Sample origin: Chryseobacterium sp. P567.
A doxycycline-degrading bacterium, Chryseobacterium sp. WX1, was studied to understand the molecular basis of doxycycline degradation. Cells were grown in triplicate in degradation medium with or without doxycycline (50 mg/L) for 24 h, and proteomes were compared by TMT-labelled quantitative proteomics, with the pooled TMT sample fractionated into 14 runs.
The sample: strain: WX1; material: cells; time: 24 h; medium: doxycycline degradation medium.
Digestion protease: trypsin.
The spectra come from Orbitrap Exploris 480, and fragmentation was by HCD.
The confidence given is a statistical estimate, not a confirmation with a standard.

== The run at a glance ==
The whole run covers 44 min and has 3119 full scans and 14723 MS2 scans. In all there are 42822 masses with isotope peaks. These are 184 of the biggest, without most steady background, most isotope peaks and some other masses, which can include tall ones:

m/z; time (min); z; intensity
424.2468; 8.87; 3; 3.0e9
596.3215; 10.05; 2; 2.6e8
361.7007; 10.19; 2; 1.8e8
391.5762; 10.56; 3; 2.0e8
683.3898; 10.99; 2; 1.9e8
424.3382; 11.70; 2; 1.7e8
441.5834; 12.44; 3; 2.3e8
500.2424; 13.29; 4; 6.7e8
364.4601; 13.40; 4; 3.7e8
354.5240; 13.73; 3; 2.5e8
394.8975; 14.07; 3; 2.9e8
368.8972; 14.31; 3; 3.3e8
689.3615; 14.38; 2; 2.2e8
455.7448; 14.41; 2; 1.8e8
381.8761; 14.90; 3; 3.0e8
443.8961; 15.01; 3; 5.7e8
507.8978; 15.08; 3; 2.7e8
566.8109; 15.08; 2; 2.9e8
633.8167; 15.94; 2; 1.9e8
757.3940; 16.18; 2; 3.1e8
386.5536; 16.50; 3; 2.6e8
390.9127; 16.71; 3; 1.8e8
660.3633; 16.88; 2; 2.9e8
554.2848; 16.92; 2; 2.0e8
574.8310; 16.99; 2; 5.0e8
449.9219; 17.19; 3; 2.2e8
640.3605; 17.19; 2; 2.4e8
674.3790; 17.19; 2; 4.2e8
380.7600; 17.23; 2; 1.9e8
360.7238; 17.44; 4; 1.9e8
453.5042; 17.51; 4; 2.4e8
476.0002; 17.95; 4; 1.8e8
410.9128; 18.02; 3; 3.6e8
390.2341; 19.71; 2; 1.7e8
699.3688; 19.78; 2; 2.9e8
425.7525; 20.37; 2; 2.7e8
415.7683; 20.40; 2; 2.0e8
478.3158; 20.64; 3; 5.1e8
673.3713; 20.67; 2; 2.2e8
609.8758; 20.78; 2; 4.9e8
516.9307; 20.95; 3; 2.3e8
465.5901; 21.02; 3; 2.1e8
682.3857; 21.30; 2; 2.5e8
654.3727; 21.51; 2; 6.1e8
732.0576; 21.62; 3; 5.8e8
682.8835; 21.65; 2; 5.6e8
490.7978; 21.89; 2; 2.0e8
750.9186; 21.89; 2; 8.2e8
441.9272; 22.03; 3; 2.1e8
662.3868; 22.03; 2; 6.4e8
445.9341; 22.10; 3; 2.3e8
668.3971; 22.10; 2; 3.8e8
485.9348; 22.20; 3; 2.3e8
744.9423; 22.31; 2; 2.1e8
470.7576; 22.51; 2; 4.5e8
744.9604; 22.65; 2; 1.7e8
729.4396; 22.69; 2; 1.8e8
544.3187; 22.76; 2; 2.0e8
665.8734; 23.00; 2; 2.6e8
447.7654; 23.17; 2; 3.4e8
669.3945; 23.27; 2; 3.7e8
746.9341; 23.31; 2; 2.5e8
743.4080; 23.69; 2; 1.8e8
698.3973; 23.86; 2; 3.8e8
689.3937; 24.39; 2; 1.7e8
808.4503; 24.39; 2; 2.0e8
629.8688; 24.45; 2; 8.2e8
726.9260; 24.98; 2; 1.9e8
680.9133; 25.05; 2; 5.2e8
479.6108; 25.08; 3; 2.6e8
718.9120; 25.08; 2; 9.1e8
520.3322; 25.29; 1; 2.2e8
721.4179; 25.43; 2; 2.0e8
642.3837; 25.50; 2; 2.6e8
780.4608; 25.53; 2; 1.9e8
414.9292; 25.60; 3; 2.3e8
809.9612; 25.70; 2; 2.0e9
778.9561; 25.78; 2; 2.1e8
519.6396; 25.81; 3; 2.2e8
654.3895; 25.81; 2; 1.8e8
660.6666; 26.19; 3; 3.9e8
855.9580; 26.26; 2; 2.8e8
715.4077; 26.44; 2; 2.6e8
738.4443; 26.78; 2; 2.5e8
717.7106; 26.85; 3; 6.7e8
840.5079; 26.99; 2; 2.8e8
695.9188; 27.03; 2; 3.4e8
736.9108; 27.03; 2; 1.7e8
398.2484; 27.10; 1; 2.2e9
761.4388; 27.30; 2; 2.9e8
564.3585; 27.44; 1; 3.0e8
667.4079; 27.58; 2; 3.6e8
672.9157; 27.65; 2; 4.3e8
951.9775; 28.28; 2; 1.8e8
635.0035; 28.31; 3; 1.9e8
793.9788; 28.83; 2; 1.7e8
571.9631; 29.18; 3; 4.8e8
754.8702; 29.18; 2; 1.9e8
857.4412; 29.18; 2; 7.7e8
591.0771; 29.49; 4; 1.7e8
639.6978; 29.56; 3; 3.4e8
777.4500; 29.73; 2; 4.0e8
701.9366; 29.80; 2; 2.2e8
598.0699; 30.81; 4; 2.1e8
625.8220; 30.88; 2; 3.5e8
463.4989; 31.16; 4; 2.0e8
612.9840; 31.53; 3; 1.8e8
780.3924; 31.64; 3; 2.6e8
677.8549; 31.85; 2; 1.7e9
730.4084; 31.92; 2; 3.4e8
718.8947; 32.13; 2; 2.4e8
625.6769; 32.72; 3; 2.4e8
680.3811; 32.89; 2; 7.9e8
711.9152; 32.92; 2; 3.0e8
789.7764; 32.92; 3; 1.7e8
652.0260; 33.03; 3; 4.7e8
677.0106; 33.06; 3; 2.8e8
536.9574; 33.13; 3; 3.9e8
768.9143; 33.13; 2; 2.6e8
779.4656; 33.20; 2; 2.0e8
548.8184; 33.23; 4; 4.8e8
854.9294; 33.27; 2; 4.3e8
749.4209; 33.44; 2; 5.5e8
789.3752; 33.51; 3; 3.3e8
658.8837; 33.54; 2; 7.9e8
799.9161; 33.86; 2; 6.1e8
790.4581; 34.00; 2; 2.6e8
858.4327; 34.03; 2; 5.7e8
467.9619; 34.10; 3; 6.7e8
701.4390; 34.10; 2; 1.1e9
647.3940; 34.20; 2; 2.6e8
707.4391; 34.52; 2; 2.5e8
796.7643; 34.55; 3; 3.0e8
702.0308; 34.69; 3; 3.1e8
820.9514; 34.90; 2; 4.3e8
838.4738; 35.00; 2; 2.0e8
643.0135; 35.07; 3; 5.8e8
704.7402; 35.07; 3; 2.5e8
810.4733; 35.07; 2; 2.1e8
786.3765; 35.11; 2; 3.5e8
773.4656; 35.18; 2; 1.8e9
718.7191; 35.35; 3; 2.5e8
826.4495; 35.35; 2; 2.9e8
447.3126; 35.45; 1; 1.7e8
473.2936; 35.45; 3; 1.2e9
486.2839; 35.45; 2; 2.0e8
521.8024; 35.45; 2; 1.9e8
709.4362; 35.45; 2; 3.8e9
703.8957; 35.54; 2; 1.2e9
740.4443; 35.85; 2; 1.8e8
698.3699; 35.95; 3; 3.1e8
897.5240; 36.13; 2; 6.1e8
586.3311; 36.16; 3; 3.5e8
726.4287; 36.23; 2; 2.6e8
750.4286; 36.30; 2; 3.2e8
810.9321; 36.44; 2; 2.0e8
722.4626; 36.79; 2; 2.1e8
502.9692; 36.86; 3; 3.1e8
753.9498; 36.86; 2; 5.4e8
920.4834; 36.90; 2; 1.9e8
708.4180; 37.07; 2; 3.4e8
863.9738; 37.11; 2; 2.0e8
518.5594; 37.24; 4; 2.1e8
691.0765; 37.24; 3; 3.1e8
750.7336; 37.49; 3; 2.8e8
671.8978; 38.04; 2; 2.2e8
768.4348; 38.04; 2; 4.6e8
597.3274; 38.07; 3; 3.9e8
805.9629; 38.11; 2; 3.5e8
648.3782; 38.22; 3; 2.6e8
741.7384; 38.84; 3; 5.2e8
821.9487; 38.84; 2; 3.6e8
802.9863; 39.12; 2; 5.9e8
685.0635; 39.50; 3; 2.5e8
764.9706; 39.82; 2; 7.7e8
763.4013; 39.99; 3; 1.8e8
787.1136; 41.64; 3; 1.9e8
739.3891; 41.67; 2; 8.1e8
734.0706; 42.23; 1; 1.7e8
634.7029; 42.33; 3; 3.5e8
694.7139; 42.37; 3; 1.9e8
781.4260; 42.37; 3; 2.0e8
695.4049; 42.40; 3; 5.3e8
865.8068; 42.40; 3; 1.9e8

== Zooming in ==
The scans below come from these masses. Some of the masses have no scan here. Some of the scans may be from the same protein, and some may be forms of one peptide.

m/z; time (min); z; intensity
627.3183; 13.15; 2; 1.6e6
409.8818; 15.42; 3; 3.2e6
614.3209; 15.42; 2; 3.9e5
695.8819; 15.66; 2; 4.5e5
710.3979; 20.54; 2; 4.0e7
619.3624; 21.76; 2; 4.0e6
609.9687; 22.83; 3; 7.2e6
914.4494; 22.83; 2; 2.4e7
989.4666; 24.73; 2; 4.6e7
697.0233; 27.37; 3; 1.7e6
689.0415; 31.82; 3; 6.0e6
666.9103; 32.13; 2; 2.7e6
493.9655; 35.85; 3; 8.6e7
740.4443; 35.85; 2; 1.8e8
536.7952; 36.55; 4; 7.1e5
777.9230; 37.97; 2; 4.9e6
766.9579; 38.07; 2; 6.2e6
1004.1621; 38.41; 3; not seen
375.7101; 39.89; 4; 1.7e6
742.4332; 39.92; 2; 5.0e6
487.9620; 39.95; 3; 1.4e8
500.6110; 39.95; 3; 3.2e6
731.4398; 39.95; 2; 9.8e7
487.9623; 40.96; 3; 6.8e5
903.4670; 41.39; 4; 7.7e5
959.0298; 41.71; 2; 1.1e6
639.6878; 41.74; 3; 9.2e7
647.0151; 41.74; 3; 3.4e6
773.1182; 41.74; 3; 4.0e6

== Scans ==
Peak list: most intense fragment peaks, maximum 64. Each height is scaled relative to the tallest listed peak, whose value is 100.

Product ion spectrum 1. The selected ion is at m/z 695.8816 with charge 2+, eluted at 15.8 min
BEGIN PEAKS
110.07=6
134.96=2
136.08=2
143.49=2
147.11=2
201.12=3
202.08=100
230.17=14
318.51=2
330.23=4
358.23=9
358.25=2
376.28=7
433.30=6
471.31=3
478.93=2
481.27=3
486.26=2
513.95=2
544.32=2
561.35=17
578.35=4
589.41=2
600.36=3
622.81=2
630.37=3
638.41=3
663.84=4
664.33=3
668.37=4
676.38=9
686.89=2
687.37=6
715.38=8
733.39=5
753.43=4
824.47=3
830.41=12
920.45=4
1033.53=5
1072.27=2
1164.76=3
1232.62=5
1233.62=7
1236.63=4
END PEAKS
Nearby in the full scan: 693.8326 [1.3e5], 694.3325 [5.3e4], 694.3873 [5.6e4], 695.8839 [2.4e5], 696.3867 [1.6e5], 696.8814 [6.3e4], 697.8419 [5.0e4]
Putative peptide: (+229.16)-QIEDN(+0.98)QGK(+229.16) (0.99)
Protein: DUF1599 domain-containing protein (EG352_21685, A0AAD1DY31, Chryseobacterium indologenes)
Labelled peaks:
- 376.28: y1
- 433.30: y2
- 561.35: y3
- 676.38: y4
- 920.45: y6
- 1033.53: y7
- 358.23: b1
- 471.31: b2
- 600.36: b3
- 715.38: b4
- 830.41: b5
- 544.32: y3-NH3
- 330.23: a1
- 687.37: parent-NH3 2+
- 230.17: tag ion

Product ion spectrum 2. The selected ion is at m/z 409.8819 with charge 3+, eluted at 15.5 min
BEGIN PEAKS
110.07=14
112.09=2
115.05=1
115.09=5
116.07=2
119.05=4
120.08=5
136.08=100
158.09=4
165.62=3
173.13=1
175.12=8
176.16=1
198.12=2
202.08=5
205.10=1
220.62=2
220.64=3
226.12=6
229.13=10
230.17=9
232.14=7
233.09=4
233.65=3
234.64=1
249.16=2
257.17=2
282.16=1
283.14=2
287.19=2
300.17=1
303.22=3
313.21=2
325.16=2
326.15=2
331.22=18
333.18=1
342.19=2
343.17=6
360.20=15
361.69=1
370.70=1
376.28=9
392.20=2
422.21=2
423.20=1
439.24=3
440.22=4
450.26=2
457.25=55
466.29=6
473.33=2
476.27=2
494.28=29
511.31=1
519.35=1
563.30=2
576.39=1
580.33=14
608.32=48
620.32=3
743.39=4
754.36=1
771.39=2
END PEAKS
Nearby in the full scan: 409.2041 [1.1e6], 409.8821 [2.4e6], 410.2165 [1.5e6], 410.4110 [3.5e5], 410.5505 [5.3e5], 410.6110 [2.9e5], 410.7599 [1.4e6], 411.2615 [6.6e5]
Putative peptide: (+229.16)-TYNYPQGR (0.99)
Protein: Peptide chain release factor 1 (prfA, A0A411DP41, Chryseobacterium indologenes)
Labelled peaks:
- 175.12: y1
- 232.14: y2
- 360.20: y3
- 457.25: y4
- 229.13: y4 2+
- 620.32: y5
- 331.22: b1
- 494.28: b2
- 608.32: b3
- 771.39: b4
- 158.09: y1-NH3
- 342.19: y3-H2O
- 343.17: y3-NH3
- 439.24: y4-H2O
- 440.22: y4-NH3
- 220.62: y4-NH3 2+
- 476.27: b2-H2O
- 754.36: b4-NH3
- 303.22: a1
- 466.29: a2
- 580.33: a3
- 743.39: a4
- 198.12: internal-PQ-CO
- 226.12: internal-PQ
- 283.14: internal-PQG
- 112.09: imm R-NH3
- 136.08: imm Y
- 230.17: tag ion

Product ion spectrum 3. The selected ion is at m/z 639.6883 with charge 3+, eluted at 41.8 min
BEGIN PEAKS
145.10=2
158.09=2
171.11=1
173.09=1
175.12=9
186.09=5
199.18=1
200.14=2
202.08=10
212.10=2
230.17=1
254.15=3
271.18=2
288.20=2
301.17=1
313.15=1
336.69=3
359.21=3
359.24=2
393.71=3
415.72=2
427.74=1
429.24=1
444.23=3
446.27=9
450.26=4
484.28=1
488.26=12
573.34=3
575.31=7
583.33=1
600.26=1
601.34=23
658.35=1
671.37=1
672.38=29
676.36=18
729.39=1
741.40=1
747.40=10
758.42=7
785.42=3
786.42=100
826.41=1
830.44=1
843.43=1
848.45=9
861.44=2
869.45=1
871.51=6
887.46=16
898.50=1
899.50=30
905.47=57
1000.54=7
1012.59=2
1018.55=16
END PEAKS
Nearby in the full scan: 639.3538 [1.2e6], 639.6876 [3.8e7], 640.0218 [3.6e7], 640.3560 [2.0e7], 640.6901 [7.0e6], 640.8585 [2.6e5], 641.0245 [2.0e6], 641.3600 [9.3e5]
Putative peptide: (+229.16)-EEIANIIGTATESAIR (0.99)
Protein: Crp/Fnr family transcriptional regulator (EU348_13230, A0A411DP00, Chryseobacterium indologenes)
Labelled peaks:
- 175.12: y1
- 288.20: y2
- 359.24: y3
- 446.27: y4
- 575.31: y5
- 676.36: y6
- 747.40: y7
- 848.45: y8
- 905.47: y9
- 1018.55: y10
- 359.21: b1
- 488.26: b2
- 601.34: b3
- 672.38: b4
- 786.42: b5
- 899.50: b6
- 1012.59: b7
- 158.09: y1-NH3
- 271.18: y2-NH3
- 429.24: y4-NH3
- 658.35: y6-H2O
- 729.39: y7-H2O
- 830.44: y8-H2O
- 415.72: y8-H2O 2+
- 887.46: y9-H2O
- 444.23: y9-H2O 2+
- 1000.54: y10-H2O
- 583.33: b3-H2O
- 573.34: a3
- 758.42: a5
- 871.51: a6
- 145.10: internal-TA-CO
- 171.11: internal-IG
- 173.09: internal-TA
- 186.09: internal-AN
- 230.17: tag ion

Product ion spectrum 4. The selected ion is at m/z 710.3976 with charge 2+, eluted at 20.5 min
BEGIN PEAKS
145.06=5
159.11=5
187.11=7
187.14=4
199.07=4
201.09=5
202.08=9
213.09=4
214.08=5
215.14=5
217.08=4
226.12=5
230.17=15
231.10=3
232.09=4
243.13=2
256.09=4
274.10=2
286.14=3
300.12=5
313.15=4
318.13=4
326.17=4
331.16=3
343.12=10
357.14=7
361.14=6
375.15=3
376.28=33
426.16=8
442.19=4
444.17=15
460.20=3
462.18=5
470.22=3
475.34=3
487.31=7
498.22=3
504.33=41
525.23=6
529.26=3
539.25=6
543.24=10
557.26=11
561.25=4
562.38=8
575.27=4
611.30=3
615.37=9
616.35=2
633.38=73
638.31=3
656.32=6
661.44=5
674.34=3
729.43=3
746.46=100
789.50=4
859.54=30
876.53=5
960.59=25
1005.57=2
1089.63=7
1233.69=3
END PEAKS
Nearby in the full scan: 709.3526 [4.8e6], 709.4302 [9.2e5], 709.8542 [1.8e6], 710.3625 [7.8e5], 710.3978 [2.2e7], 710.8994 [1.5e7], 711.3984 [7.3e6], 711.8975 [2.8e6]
Putative peptide: AELTESGAVSVK(+229.16) (0.90)
Protein: Phosphoenolpyruvate carboxykinase (ATP) (pckA, A0A411DR61, Chryseobacterium indologenes)
Labelled peaks:
- 376.28: y1
- 475.34: y2
- 562.38: y3
- 661.44: y4
- 789.50: y6
- 876.53: y7
- 1005.57: y8
- 201.09: b2
- 230.17: tag ion

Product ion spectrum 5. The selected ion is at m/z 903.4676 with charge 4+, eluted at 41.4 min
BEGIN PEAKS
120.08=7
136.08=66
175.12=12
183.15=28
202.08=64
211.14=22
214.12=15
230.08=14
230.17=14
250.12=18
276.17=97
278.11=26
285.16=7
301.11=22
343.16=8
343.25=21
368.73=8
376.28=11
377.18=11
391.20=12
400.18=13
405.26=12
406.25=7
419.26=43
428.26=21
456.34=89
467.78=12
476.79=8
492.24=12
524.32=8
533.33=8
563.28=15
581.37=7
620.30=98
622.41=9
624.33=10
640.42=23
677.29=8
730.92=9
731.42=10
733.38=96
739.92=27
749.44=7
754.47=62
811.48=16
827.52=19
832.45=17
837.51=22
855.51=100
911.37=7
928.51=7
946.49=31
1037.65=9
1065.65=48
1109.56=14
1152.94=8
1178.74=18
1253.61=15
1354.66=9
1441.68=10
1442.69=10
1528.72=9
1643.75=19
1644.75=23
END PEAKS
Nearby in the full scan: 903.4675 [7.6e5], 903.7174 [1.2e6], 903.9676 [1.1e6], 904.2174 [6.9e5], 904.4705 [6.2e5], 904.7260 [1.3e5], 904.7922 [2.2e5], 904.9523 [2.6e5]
Putative peptide: (+229.16)-ILPSNTPILNN(+0.98)AVNYIN(+0.98)SSNGTYTVVGATDTR (0.40) or (+229.16)-ILPSNTPILN(+0.98)NAVNYIN(+0.98)SSNGTYTVVGATDTR (0.30) or (+229.16)-ILPSNTPILNN(+0.98)AVN(+0.98)YINSSNGTYTVVGATDTR (0.10) or (+229.16)-ILPSNTPILN(+0.98)NAVN(+0.98)YINSSNGTYTVVGATDTR (0.05)
Protein: OmpA family protein (CRDW_16980, A0ABN7CDB3, Chryseobacterium gambrini)
Labelled peaks for the leading candidate:
- 175.12: y1
- 276.17: y2
- 391.20: y3
- 492.24: y4
- 563.28: y5
- 620.30: y6
- 1354.66: y13
- 1441.68: y14
- 1528.72: y15
- 1643.75: y16
- 343.25: b1
- 456.34: b2
- 640.42: b4
- 754.47: b5
- 855.51: b6
- 1065.65: b8
- 1178.74: b9
- 622.41: b4-H2O
- 837.51: b6-H2O
- 827.52: a6
- 1037.65: a8
- 183.15: internal-LP-CO
- 211.14: internal-LP
- 214.12: internal-VN
- 230.08: internal-NN(+0.98)
- 250.12: internal-NY-CO
- 278.11: internal-NY
- 285.16: internal-AVN
- 301.11: internal-NN(+0.98)A
- 343.16: internal-LNN(+0.98)
- 377.18: internal-VNY
- 400.18: internal-PSNT
- 624.33: internal-PILNN(+0.98)A
- 136.08: imm Y
- 230.17: tag ion
- 1442.69: y14 13C
- 1644.75: y16 13C

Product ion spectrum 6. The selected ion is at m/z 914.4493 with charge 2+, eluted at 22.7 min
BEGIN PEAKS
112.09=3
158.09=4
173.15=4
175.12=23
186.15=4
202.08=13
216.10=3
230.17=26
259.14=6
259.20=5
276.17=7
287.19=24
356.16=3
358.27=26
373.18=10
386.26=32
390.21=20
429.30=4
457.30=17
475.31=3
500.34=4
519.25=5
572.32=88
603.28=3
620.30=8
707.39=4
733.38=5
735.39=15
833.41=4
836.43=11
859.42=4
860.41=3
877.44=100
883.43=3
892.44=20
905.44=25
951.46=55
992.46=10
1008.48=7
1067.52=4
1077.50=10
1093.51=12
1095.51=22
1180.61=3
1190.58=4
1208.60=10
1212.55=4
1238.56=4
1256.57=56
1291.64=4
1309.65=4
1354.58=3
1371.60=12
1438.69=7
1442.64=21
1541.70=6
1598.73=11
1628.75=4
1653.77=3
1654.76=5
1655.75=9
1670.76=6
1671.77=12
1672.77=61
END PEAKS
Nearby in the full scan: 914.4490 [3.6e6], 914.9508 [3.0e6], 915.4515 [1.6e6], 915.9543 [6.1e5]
Putative peptide: (+229.16)-GVADYTDGSITENTR (0.99)
Protein: Phosphoenolpyruvate carboxykinase (ATP) (pckA, A0A411DR61, Chryseobacterium indologenes)
Labelled peaks:
- 175.12: y1
- 276.17: y2
- 390.21: y3
- 519.25: y4
- 620.30: y5
- 733.38: y6
- 877.44: y8
- 992.46: y9
- 1093.51: y10
- 1256.57: y11
- 1371.60: y12
- 1442.64: y13
- 1541.70: y14
- 287.19: b1
- 386.26: b2
- 457.30: b3
- 572.32: b4
- 735.39: b5
- 836.43: b6
- 951.46: b7
- 1008.48: b8
- 1095.51: b9
- 1208.60: b10
- 1309.65: b11
- 1438.69: b12
- 1653.77: b14
- 158.09: y1-NH3
- 259.14: y2-NH3
- 373.18: y3-NH3
- 603.28: y5-NH3
- 859.42: y8-H2O
- 860.41: y8-NH3
- 1238.56: y11-H2O
- 1354.58: y12-NH3
- 1077.50: b9-H2O
- 1190.58: b10-H2O
- 1291.64: b11-H2O
- 259.20: a1
- 358.27: a2
- 429.30: a3
- 707.39: a5
- 1067.52: a9
- 1180.61: a10
- 905.44: parent-H2O 2+
- 216.10: internal-NT
- 112.09: imm R-NH3
- 230.17: tag ion
- 1654.76: b14 13C

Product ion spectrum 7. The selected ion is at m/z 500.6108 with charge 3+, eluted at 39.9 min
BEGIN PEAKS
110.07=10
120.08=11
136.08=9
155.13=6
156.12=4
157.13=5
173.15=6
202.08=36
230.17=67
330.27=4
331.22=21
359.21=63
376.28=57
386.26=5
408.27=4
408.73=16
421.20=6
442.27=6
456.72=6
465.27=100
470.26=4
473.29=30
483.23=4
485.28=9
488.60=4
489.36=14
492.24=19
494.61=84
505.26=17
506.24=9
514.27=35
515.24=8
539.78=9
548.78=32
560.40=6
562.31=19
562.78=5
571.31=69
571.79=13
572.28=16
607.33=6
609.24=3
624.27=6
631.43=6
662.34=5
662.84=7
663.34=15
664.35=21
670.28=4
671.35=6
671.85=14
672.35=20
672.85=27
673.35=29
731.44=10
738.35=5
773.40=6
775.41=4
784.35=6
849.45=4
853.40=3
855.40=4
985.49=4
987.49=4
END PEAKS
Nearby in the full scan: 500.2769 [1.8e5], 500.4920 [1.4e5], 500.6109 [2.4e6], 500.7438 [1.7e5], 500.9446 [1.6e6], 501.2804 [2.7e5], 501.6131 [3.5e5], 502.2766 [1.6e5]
Putative peptide: (+229.16)-EPDIFAAIK(+229.16), carrying a calcium ion in place of two protons (+37.947 Da) at an undetermined site (0.90)
Protein: Phosphoenolpyruvate carboxykinase (ATP) (pckA, A0A411DR61, Chryseobacterium indologenes)
Labelled peaks:
- 376.28: y1
- 489.36: y2
- 560.40: y3
- 631.43: y4
- 571.31: y8 2+
- 359.21: b1
- 609.24: b3
- 514.27: y7-NH3 2+
- 562.31: y8-H2O 2+
- 331.22: a1
- 494.61: parent-H2O 3+
- 120.08: imm F
- 230.17: tag ion

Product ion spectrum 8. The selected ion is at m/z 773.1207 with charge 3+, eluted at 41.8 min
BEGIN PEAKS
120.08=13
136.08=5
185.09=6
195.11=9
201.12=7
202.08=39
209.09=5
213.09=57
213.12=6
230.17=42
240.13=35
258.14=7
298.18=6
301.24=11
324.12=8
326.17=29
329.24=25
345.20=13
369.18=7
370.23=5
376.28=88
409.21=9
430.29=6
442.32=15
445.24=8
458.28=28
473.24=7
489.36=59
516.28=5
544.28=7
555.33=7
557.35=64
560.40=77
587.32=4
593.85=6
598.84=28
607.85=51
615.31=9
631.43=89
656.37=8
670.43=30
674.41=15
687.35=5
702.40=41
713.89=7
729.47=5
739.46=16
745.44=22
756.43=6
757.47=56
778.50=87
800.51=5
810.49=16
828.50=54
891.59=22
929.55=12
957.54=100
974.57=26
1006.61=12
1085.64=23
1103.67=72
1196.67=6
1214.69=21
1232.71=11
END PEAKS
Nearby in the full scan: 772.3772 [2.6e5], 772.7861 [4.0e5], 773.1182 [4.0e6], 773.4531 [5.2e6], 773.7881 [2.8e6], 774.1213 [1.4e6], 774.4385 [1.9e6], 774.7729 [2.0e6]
Compared with scan 7, this peptide measures about 817.53 Da heavier. Recurring here: scan 7's y1, y2, y3 and y4.
Putative peptide: VIDLSAEK(+229.16)EPDIFAAIK(+229.16) (0.99)
Protein: Phosphoenolpyruvate carboxykinase (ATP) (pckA, A0A411DR61, Chryseobacterium indologenes)
Labelled peaks:
- 376.28: y1
- 489.36: y2
- 560.40: y3
- 631.43: y4
- 778.50: y5
- 891.59: y6
- 1006.61: y7
- 1103.67: y8
- 1232.71: y9
- 702.40: y15 3+
- 1085.64: b8
- 1214.69: b9
- 607.85: b9 2+
- 656.37: b10 2+
- 713.89: b11 2+
- 1196.67: b9-H2O
- 598.84: b9-H2O 2+
- 185.09: internal-PD-CO
- 201.12: internal-LS
- 213.09: internal-PD
- 326.17: internal-PDI
- 473.24: internal-PDIF
- 544.28: internal-PDIFA
- 615.31: internal-PDIFAA
- 120.08: imm F
- 230.17: tag ion

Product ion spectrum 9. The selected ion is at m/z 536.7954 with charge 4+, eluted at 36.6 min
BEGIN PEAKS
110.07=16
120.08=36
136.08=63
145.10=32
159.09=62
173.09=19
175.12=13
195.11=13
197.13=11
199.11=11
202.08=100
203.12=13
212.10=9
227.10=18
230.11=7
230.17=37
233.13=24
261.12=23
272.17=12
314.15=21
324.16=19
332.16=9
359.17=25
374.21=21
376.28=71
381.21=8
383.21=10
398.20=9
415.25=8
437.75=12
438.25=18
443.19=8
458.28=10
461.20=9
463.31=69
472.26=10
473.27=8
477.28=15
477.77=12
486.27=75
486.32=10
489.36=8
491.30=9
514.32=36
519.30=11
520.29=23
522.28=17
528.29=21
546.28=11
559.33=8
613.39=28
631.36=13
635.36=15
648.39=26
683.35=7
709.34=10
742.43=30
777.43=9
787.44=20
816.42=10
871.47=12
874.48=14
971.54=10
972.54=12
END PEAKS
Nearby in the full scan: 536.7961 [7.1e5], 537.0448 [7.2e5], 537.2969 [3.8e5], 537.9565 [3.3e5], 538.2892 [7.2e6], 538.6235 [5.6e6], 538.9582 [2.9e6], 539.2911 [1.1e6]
Putative peptide: TAWLTQPYLVPPEGQSK(+229.16) (0.99)
Protein: Amidohydrolase (EG352_02010, A0AAD1DU10, Chryseobacterium indologenes)
Labelled peaks:
- 376.28: y1
- 463.31: y2
- 648.39: y4
- 777.43: y5
- 874.48: y6
- 437.75: y6 2+
- 971.54: y7
- 486.27: y7 2+
- 173.09: b2
- 359.17: b3
- 472.26: b4
- 631.36: y4-NH3
- 683.35: b6-H2O
- 145.10: a2
- 324.16: internal-PPE
- 374.21: internal-PYL
- 473.27: internal-PYLV
- 136.08: imm Y
- 159.09: imm W
- 230.17: tag ion

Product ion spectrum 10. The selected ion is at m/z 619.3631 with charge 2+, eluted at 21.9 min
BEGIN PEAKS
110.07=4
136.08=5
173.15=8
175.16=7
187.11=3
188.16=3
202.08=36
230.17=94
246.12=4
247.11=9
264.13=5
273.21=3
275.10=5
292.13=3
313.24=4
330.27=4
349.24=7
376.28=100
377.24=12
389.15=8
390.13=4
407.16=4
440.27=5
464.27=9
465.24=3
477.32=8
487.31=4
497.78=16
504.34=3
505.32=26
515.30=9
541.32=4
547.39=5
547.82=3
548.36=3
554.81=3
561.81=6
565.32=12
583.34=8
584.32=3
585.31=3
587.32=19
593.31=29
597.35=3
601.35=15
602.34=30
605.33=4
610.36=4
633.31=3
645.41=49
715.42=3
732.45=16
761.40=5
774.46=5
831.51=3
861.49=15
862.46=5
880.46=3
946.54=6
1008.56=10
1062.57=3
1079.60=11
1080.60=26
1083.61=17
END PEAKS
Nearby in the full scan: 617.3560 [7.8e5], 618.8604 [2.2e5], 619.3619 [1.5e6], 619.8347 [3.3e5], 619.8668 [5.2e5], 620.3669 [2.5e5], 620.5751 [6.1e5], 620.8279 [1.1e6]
Putative peptide: (+229.16)-FSEPATK(+229.16) (0.99)
Protein: Amidohydrolase (EG352_02010, A0AAD1DU10, Chryseobacterium indologenes)
Labelled peaks:
- 376.28: y1
- 477.32: y2
- 548.36: y3
- 645.41: y4
- 774.46: y5
- 861.49: y6
- 377.24: b1
- 464.27: b2
- 593.31: b3
- 761.40: b5
- 862.46: b6
- 349.24: a1
- 565.32: a3
- 610.36: parent-H2O 2+
- 230.17: tag ion

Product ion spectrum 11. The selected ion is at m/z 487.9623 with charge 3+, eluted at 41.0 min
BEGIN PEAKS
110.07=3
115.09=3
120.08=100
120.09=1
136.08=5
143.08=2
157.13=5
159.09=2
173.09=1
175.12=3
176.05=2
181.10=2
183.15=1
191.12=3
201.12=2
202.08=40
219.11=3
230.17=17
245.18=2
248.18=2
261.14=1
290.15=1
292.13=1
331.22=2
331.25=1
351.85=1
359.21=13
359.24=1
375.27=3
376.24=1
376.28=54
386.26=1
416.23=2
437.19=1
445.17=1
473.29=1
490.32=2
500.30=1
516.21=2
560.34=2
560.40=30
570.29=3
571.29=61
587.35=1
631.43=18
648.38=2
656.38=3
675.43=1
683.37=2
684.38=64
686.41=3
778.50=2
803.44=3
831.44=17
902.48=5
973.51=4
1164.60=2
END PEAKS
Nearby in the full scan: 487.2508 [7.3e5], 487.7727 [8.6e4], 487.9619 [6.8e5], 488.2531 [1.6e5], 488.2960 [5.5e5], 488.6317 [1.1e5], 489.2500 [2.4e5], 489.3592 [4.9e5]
Relative to scan 7, this peptide measures about 37.95 Da lighter. The peaks in common include that scan's b1, y1, y3 and y4. Moved by the same mass: that scan's b3 to 571.29.
Putative peptide: (+229.16)-EPDIFAAIK(+229.16) (0.99)
Protein: Phosphoenolpyruvate carboxykinase (ATP) (pckA, A0A411DR61, Chryseobacterium indologenes)
Labelled peaks:
- 376.28: y1
- 245.18: y2 2+
- 560.40: y3
- 631.43: y4
- 778.50: y5
- 359.21: b1
- 571.29: b3
- 684.38: b4
- 831.44: b5
- 902.48: b6
- 973.51: b7
- 331.22: a1
- 656.38: a4
- 803.44: a5
- 115.09: internal-AA-CO
- 143.08: internal-AA
- 191.12: internal-FA-CO
- 219.11: internal-FA
- 290.15: internal-FAA
- 120.08: imm F
- 230.17: tag ion

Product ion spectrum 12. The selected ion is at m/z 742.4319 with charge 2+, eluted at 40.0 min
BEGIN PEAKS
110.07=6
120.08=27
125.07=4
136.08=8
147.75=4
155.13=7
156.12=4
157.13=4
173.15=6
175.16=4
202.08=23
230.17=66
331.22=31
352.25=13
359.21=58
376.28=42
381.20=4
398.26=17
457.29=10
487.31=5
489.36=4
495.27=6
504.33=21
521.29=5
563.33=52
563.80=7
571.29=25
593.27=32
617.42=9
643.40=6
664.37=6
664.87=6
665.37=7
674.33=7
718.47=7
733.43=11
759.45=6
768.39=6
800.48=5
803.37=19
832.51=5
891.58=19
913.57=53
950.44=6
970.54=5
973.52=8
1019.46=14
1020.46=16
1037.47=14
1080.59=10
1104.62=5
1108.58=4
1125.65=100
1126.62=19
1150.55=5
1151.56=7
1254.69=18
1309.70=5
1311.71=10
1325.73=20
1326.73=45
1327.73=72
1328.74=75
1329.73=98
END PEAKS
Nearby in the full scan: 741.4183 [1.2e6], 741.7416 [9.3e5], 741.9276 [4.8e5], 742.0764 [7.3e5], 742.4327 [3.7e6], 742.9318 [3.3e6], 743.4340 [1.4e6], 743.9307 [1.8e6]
Putative peptide: unidentified

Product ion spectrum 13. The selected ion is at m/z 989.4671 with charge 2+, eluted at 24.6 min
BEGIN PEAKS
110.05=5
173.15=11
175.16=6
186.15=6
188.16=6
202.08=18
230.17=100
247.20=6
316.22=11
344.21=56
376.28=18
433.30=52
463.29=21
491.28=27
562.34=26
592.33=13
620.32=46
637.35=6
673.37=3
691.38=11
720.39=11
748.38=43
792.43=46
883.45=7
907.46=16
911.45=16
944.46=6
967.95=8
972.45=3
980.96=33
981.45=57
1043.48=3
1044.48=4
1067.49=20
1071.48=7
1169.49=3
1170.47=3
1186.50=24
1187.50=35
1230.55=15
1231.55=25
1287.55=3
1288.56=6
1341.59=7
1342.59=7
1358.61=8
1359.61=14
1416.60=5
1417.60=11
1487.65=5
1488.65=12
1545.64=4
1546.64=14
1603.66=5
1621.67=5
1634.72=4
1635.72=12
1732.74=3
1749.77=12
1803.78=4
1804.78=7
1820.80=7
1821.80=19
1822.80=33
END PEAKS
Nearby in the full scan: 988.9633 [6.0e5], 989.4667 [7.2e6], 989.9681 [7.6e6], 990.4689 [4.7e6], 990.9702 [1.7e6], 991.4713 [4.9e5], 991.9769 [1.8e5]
Putative peptide: (+229.16)-NFEQYC(+57.02)DTEEGK(+229.16) (0.99)
Protein: Phosphoenolpyruvate carboxykinase (ATP) (pckA, A0A411DR61, Chryseobacterium indologenes)
Labelled peaks:
- 376.28: y1
- 433.30: y2
- 562.34: y3
- 691.38: y4
- 792.43: y5
- 907.46: y6
- 1067.49: y7
- 1230.55: y8
- 1358.61: y9
- 1487.65: y10
- 1634.72: y11
- 344.21: b1
- 491.28: b2
- 620.32: b3
- 748.38: b4
- 911.45: b5
- 1071.48: b6
- 1186.50: b7
- 1287.55: b8
- 1416.60: b9
- 1545.64: b10
- 673.37: y4-H2O
- 1341.59: y9-NH3
- 1169.49: b7-NH3
- 316.22: a1
- 463.29: a2
- 592.33: a3
- 720.39: a4
- 883.45: a5
- 1043.48: a6
- 980.96: parent-NH3 2+
- 230.17: tag ion
- 981.45: parent-NH3 2+ 13C
- 1044.48: a6 13C
- 1187.50: b7 13C
- 1342.59: y9-NH3 13C

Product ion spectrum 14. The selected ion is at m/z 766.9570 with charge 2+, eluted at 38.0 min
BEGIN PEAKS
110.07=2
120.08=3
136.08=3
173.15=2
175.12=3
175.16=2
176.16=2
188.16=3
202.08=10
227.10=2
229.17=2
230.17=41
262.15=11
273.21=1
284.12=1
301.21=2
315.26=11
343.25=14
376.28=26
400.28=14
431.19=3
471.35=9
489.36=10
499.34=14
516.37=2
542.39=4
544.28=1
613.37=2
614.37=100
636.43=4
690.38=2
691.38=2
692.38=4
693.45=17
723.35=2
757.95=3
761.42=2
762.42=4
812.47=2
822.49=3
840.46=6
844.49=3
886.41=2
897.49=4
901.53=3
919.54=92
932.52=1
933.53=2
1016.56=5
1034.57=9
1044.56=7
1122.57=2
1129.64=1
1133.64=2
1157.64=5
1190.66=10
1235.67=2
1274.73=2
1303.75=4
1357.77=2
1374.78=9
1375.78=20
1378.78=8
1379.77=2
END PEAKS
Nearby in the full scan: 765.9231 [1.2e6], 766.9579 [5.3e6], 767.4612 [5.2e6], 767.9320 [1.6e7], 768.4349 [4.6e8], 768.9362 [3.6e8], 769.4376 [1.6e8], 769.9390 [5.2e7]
Putative peptide: (+229.16)-LGVDPEGFIK(+229.16) (0.99)
Protein: Crp/Fnr family transcriptional regulator (EU348_13230, A0A411DP00, Chryseobacterium indologenes)
Labelled peaks:
- 376.28: y1
- 489.36: y2
- 636.43: y3
- 693.45: y4
- 822.49: y5
- 919.54: y6
- 1034.57: y7
- 1133.64: y8
- 1190.66: y9
- 343.25: b1
- 400.28: b2
- 499.34: b3
- 614.37: b4
- 840.46: b6
- 897.49: b7
- 1044.56: b8
- 1157.64: b9
- 901.53: y6-H2O
- 1016.56: y7-H2O
- 315.26: a1
- 471.35: a3
- 812.47: a6
- 1129.64: a9
- 757.95: parent-H2O 2+
- 227.10: internal-PE
- 284.12: internal-PEG
- 431.19: internal-PEGF
- 544.28: internal-PEGFI
- 120.08: imm F
- 230.17: tag ion

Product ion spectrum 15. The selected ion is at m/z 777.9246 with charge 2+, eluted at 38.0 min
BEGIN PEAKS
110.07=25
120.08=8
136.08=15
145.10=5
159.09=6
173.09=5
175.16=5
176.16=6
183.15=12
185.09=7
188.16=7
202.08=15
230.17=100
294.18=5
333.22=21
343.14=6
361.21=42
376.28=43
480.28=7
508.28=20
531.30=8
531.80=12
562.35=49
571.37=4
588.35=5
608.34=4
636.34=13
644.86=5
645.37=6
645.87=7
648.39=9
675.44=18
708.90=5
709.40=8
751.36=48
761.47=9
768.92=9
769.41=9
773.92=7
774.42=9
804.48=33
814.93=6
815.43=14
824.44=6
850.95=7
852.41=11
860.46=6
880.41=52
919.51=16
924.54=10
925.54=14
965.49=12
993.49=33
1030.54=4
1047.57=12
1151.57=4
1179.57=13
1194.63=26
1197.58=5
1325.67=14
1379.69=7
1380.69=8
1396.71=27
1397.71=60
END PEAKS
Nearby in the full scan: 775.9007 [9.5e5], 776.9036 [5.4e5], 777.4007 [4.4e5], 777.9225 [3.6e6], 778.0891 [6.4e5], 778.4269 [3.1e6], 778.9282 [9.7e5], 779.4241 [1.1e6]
Putative peptide: (+229.16)-MFQDEIWK(+229.16) (0.99)
Protein: Sigma-70 family RNA polymerase sigma factor (EG352_05890, A0A5R9PUW6, Chryseobacterium indologenes)
Labelled peaks:
- 376.28: y1
- 562.35: y2
- 675.44: y3
- 804.48: y4
- 919.51: y5
- 1047.57: y6
- 1194.63: y7
- 361.21: b1
- 508.28: b2
- 636.34: b3
- 751.36: b4
- 880.41: b5
- 993.49: b6
- 1179.57: b7
- 1030.54: y6-NH3
- 333.22: a1
- 480.28: a2
- 608.34: a3
- 852.41: a5
- 965.49: a6
- 1151.57: a7
- 768.92: parent-H2O 2+
- 769.41: parent-NH3 2+
- 120.08: imm F
- 159.09: imm W
- 230.17: tag ion

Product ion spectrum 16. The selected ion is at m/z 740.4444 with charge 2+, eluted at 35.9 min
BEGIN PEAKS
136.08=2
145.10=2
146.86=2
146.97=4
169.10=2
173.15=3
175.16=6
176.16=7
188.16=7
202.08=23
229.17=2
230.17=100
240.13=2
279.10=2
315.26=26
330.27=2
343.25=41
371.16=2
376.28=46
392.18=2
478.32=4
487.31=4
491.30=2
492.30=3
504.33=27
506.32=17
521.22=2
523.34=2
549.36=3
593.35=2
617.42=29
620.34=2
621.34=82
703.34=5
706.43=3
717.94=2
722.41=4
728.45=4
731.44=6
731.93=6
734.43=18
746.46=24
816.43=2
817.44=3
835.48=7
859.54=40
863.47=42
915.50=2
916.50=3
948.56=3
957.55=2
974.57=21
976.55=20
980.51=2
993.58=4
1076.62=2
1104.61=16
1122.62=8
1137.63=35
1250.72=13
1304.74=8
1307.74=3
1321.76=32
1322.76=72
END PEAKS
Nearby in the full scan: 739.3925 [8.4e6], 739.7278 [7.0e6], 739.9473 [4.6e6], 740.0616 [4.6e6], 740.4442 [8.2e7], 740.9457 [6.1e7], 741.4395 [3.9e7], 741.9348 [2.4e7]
Putative peptide: (+229.16)-LYDIELQK(+229.16) (0.99)
Protein: Peptide chain release factor 1 (prfA, A0A411DP41, Chryseobacterium indologenes)
Labelled peaks:
- 376.28: y1
- 504.33: y2
- 617.42: y3
- 746.46: y4
- 859.54: y5
- 974.57: y6
- 1137.63: y7
- 343.25: b1
- 506.32: b2
- 621.34: b3
- 734.43: b4
- 863.47: b5
- 976.55: b6
- 1104.61: b7
- 487.31: y2-NH3
- 728.45: y4-H2O
- 957.55: y6-NH3
- 315.26: a1
- 478.32: a2
- 593.35: a3
- 706.43: a4
- 835.48: a5
- 948.56: a6
- 1076.62: a7
- 731.44: parent-H2O 2+
- 731.93: parent-NH3 2+
- 279.10: internal-YD
- 392.18: internal-YDI
- 521.22: internal-YDIE
- 136.08: imm Y
- 230.17: tag ion

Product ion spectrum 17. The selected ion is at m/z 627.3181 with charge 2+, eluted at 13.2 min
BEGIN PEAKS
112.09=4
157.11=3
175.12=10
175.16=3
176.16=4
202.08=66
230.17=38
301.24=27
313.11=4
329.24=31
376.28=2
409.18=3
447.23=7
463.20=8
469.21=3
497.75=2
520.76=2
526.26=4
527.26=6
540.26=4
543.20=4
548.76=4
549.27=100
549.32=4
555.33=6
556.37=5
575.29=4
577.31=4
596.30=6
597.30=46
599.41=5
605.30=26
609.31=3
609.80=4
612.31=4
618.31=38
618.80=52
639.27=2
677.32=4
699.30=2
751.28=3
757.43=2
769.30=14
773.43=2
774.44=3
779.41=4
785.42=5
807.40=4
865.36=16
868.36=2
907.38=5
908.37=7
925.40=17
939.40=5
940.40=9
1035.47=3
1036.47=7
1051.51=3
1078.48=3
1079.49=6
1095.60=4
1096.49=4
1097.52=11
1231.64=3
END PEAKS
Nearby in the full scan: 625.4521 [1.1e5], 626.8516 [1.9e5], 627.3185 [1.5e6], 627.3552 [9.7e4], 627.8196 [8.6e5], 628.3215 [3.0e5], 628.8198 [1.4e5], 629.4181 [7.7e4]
Putative peptide: (+229.16)-VPETESQGR with a sodium ion in place of a proton (+21.982 Da) (unlocalised) (0.90)
Protein: Peptide chain release factor 1 (prfA, A0A411DP41, Chryseobacterium indologenes)
Labelled peaks:
- 175.12: y1
- 447.23: y4
- 677.32: y6
- 925.40: y8
- 463.20: y8 2+
- 329.24: b1
- 577.31: b3
- 807.40: b5
- 157.11: y1-H2O
- 907.38: y8-H2O
- 908.37: y8-NH3
- 301.24: a1
- 549.32: a3
- 779.41: a5
- 618.31: parent-H2O 2+
- 618.80: parent-NH3 2+
- 112.09: imm R-NH3
- 230.17: tag ion

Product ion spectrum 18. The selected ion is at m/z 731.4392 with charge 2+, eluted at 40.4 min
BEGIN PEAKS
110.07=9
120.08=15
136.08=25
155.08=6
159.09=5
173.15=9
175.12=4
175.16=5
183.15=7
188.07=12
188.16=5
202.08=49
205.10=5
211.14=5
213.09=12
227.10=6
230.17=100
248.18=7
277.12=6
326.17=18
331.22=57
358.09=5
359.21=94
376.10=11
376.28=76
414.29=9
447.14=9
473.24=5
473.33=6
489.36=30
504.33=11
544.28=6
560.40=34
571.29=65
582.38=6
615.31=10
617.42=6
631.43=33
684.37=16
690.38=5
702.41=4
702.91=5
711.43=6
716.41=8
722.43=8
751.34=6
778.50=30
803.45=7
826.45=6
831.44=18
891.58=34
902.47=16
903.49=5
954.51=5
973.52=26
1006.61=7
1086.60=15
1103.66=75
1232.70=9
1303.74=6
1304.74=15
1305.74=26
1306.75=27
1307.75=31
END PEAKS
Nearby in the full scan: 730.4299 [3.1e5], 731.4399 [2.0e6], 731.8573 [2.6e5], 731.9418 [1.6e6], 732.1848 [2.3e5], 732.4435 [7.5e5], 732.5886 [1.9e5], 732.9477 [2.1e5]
The same neutral mass as scan 11, in a different charge state. Recurring here: scan 11's b3, b4, b5, b7, y1, y3, y4 and y5.
Putative peptide: (+229.16)-EPDIFAAIK(+229.16) (0.99)
Protein: Phosphoenolpyruvate carboxykinase (ATP) (pckA, A0A411DR61, Chryseobacterium indologenes)
Labelled peaks:
- 376.28: y1
- 489.36: y2
- 560.40: y3
- 631.43: y4
- 778.50: y5
- 891.58: y6
- 1006.61: y7
- 1103.66: y8
- 359.21: b1
- 571.29: b3
- 684.37: b4
- 831.44: b5
- 973.52: b7
- 1086.60: b8
- 331.22: a1
- 803.45: a5
- 722.43: parent-H2O 2+
- 213.09: internal-PD
- 326.17: internal-PDI
- 473.24: internal-PDIF
- 544.28: internal-PDIFA
- 615.31: internal-PDIFAA
- 120.08: imm F
- 230.17: tag ion

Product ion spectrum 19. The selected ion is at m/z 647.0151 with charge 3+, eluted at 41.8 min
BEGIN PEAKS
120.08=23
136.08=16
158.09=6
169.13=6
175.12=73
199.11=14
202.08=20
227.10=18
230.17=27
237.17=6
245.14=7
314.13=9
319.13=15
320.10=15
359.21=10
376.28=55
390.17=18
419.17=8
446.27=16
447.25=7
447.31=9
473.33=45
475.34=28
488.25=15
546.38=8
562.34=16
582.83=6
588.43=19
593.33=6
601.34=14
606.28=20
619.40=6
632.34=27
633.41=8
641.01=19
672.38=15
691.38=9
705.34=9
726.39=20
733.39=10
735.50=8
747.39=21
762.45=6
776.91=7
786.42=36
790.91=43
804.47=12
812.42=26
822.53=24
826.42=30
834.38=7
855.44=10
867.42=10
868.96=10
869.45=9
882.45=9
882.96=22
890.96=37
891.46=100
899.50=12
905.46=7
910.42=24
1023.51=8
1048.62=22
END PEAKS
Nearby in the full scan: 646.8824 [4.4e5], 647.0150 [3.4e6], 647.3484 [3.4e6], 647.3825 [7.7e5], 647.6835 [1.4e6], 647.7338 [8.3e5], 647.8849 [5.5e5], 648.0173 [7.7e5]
Putative peptide: no reliable match

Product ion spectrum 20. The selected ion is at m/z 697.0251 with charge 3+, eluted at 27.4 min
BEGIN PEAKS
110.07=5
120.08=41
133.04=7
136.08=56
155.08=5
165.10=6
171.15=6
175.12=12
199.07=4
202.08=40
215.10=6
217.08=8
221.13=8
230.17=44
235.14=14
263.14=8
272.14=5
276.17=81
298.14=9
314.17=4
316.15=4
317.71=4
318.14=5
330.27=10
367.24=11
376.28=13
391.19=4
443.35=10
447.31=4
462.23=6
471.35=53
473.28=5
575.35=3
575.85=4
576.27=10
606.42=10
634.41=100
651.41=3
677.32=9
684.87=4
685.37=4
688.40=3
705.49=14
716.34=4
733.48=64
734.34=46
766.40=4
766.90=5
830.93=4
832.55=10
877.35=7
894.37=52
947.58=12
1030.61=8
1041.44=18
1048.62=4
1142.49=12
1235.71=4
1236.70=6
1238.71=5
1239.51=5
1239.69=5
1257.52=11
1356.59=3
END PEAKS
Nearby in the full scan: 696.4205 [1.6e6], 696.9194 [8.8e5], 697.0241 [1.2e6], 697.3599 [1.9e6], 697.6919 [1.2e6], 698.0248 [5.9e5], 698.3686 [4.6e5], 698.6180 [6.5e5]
Putative peptide: K(+229.16)IYVVDTFC(+57.02)GTNADTR (0.99)
Protein: Phosphoenolpyruvate carboxykinase (ATP) (pckA, A0A411DR61, Chryseobacterium indologenes)
Labelled peaks:
- 175.12: y1
- 276.17: y2
- 391.19: y3
- 462.23: y4
- 576.27: y5
- 677.32: y6
- 734.34: y7
- 894.37: y8
- 1041.44: y9
- 1142.49: y10
- 1257.52: y11
- 1356.59: y12
- 471.35: b2
- 634.41: b3
- 317.71: b3 2+
- 733.48: b4
- 367.24: b4 2+
- 832.55: b5
- 947.58: b6
- 1048.62: b7
- 877.35: y8-NH3
- 1239.51: y11-H2O
- 1030.61: b7-H2O
- 330.27: a1
- 443.35: a2
- 606.42: a3
- 705.49: a4
- 199.07: internal-DT-H2O
- 215.10: internal-VD
- 217.08: internal-DT
- 235.14: internal-YV-CO
- 263.14: internal-YV
- 298.14: internal-VDT-H2O
- 314.17: internal-VVD
- 316.15: internal-VDT
- 120.08: imm F
- 133.04: imm C(cam)
- 136.08: imm Y
- 230.17: tag ion

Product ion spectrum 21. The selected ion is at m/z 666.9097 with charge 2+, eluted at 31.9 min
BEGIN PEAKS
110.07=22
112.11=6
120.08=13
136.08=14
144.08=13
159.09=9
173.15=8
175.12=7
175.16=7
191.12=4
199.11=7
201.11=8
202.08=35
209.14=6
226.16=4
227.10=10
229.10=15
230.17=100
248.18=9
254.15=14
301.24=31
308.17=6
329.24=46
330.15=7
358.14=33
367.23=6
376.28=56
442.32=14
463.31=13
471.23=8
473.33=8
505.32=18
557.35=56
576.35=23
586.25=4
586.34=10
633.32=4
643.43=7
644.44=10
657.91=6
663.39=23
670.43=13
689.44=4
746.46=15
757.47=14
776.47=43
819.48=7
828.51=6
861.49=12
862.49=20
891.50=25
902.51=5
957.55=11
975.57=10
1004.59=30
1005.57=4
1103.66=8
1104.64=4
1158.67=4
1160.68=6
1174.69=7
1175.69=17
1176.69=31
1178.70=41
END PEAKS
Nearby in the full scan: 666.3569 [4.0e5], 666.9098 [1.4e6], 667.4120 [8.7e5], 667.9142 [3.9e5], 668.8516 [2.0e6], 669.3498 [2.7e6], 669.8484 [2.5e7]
Putative peptide: (+229.16)-VIDLSAEK(+229.16) (0.99)
Protein: Phosphoenolpyruvate carboxykinase (ATP) (pckA, A0A411DR61, Chryseobacterium indologenes)
Labelled peaks:
- 376.28: y1
- 505.32: y2
- 576.35: y3
- 663.39: y4
- 776.47: y5
- 891.50: y6
- 1004.59: y7
- 329.24: b1
- 442.32: b2
- 557.35: b3
- 670.43: b4
- 757.47: b5
- 828.51: b6
- 957.55: b7
- 301.24: a1
- 230.17: tag ion

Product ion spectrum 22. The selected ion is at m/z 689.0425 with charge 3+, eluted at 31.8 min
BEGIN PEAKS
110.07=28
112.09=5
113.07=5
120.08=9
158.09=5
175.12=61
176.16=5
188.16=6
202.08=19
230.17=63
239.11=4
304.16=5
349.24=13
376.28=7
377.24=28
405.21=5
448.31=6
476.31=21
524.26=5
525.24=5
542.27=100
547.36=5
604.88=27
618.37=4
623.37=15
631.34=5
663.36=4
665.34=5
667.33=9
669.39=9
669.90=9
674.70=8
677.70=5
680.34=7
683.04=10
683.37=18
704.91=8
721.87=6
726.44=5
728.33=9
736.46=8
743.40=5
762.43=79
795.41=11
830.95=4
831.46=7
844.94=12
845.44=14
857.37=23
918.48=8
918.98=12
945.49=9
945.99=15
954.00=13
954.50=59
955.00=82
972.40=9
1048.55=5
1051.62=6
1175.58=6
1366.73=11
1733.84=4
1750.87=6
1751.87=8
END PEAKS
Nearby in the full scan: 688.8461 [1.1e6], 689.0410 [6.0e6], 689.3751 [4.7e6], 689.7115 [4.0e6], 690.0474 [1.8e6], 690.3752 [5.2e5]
Putative peptide: (+229.16)-FVFIK(+229.16)DEADHTER (0.99)
Protein: Uncharacterized protein (EU348_15510, A0A411DQB8, Chryseobacterium indologenes)
Labelled peaks:
- 175.12: y1
- 304.16: y2
- 405.21: y3
- 542.27: y4
- 728.33: y6
- 857.37: y7
- 972.40: y8
- 665.34: y9 2+
- 721.87: y10 2+
- 795.41: y11 2+
- 844.94: y12 2+
- 377.24: b1
- 476.31: b2
- 623.37: b3
- 736.46: b4
- 547.36: b5 2+
- 604.88: b6 2+
- 669.39: b7 2+
- 704.91: b8 2+
- 762.43: b9 2+
- 830.95: b10 2+
- 158.09: y1-NH3
- 524.26: y4-H2O
- 525.24: y4-NH3
- 349.24: a1
- 448.31: a2
- 683.04: parent-H2O 3+
- 683.37: parent-NH3 3+
- 239.11: internal-HT
- 110.07: imm H
- 112.09: imm R-NH3
- 120.08: imm F
- 230.17: tag ion
- 669.90: b7 2+ 13C
- 831.46: b10 2+ 13C
- 845.44: y12 2+ 13C

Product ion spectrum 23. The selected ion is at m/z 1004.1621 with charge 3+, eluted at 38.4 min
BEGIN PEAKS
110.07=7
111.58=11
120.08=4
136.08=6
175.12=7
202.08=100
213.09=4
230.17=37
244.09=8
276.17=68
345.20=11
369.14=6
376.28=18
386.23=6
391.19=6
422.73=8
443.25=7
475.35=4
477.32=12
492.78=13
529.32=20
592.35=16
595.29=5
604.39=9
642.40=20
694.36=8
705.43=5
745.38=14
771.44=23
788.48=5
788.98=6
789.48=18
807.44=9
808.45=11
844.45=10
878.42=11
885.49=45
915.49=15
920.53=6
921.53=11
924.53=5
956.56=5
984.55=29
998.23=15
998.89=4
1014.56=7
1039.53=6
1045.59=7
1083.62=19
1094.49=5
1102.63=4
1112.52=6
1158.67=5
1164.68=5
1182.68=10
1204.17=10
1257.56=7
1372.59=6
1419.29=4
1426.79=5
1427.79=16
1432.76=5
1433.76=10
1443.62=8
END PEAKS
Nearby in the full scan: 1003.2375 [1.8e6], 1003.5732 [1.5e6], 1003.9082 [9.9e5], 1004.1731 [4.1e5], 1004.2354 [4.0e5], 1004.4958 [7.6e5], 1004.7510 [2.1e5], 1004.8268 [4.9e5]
Putative peptide: (+229.16)-DALLENVVVNN(+0.98)GVADYTDGSITEN(+0.98)TR (0.85) or (+229.16)-DALLENVVVN(+0.98)NGVADYTDGSITEN(+0.98)TR (0.10)
Protein: Phosphoenolpyruvate carboxykinase (ATP) (pckA, A0A411DR61, Chryseobacterium indologenes)
Labelled peaks for the leading candidate:
- 175.12: y1
- 276.17: y2
- 391.19: y3
- 878.42: y8
- 1094.49: y10
- 1257.56: y11
- 1372.59: y12
- 1443.62: y13
- 345.20: b1
- 529.32: b3
- 642.40: b4
- 771.44: b5
- 885.49: b6
- 984.55: b7
- 1083.62: b8
- 1182.68: b9
- 1164.68: b9-H2O
- 956.56: a7
- 136.08: imm Y
- 230.17: tag ion

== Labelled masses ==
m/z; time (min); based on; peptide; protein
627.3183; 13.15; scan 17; (+229.16)-VPETESQGR with a sodium ion in place of a proton (+21.982 Da); the site is not settled; prfA
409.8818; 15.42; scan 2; (+229.16)-TYNYPQGR; prfA
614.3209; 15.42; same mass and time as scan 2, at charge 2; (+229.16)-TYNYPQGR; prfA
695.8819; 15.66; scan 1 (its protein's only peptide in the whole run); (+229.16)-QIEDN(+0.98)QGK(+229.16); DUF1599 domain-containing protein (A0AAD1DY31) (rests on one peptide)
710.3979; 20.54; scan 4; AELTESGAVSVK(+229.16); pckA
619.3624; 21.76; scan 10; (+229.16)-FSEPATK(+229.16); Amidohydrolase (A0AAD1DU10)
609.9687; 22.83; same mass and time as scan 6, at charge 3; (+229.16)-GVADYTDGSITENTR; pckA
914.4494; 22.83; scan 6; (+229.16)-GVADYTDGSITENTR; pckA
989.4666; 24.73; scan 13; (+229.16)-NFEQYC(+57.02)DTEEGK(+229.16); pckA
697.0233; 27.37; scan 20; K(+229.16)IYVVDTFC(+57.02)GTNADTR; pckA
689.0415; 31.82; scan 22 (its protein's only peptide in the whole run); (+229.16)-FVFIK(+229.16)DEADHTER; Uncharacterized protein (A0A411DQB8) (rests on one peptide)
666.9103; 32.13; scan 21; (+229.16)-VIDLSAEK(+229.16); pckA
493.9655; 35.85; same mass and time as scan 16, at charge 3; (+229.16)-LYDIELQK(+229.16); prfA
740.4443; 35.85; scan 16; (+229.16)-LYDIELQK(+229.16); prfA
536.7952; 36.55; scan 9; TAWLTQPYLVPPEGQSK(+229.16); Amidohydrolase (A0AAD1DU10)
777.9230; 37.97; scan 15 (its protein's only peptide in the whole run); (+229.16)-MFQDEIWK(+229.16); Sigma-70 family RNA polymerase sigma factor (A0A5R9PUW6) (rests on one peptide)
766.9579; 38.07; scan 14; (+229.16)-LGVDPEGFIK(+229.16); Crp/Fnr family transcriptional regulator (A0A411DP00)
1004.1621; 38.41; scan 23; (+229.16)-DALLENVVVNN(+0.98)GVADYTDGSITEN(+0.98)TR (site uncertain); pckA
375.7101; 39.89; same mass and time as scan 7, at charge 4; (+229.16)-EPDIFAAIK(+229.16) + a calcium ion in place of two protons (+37.947 Da) (site open); pckA
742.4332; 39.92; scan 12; unlabelled; -
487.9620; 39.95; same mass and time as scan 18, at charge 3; (+229.16)-EPDIFAAIK(+229.16); pckA
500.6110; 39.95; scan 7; (+229.16)-EPDIFAAIK(+229.16) + a calcium ion in place of two protons (+37.947 Da) (site open); pckA
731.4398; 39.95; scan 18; (+229.16)-EPDIFAAIK(+229.16); pckA
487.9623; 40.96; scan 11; (+229.16)-EPDIFAAIK(+229.16); pckA
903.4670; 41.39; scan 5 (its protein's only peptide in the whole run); (+229.16)-ILPSNTPILNN(+0.98)AVNYIN(+0.98)SSNGTYTVVGATDTR (site uncertain); OmpA family protein (A0ABN7CDB3) (rests on one peptide)
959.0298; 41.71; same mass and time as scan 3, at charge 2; (+229.16)-EEIANIIGTATESAIR; Crp/Fnr family transcriptional regulator (A0A411DP00)
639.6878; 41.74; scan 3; (+229.16)-EEIANIIGTATESAIR; Crp/Fnr family transcriptional regulator (A0A411DP00)
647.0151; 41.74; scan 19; unlabelled; -
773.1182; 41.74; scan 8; VIDLSAEK(+229.16)EPDIFAAIK(+229.16); pckA

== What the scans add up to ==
- Scans 2, 16 and 17: 3 peptides of Peptide chain release factor 1 (prfA, A0A411DP41, Chryseobacterium indologenes). These scans cover residues 189-197, 279-286 and 310-317 of its 361 residues.
- Scans 3 and 14: 2 peptides of Crp/Fnr family transcriptional regulator (EU348_13230, A0A411DP00, Chryseobacterium indologenes). These scans cover residues 173-182 and 188-203 of its 237 residues.
- Scans 4, 6, 7, 8, 11, 13, 18, 20, 21 and 23: 8 peptides of Phosphoenolpyruvate carboxykinase (ATP) (pckA, A0A411DR61, Chryseobacterium indologenes). These scans cover residues 45-56, 111-126, 284-300, 302-327 and 513-524 of its 538 residues.
- Scans 9 and 10: 2 peptides of Amidohydrolase (EG352_02010, A0AAD1DU10, Chryseobacterium indologenes). These scans cover residues 67-73 and 330-346 of its 573 residues.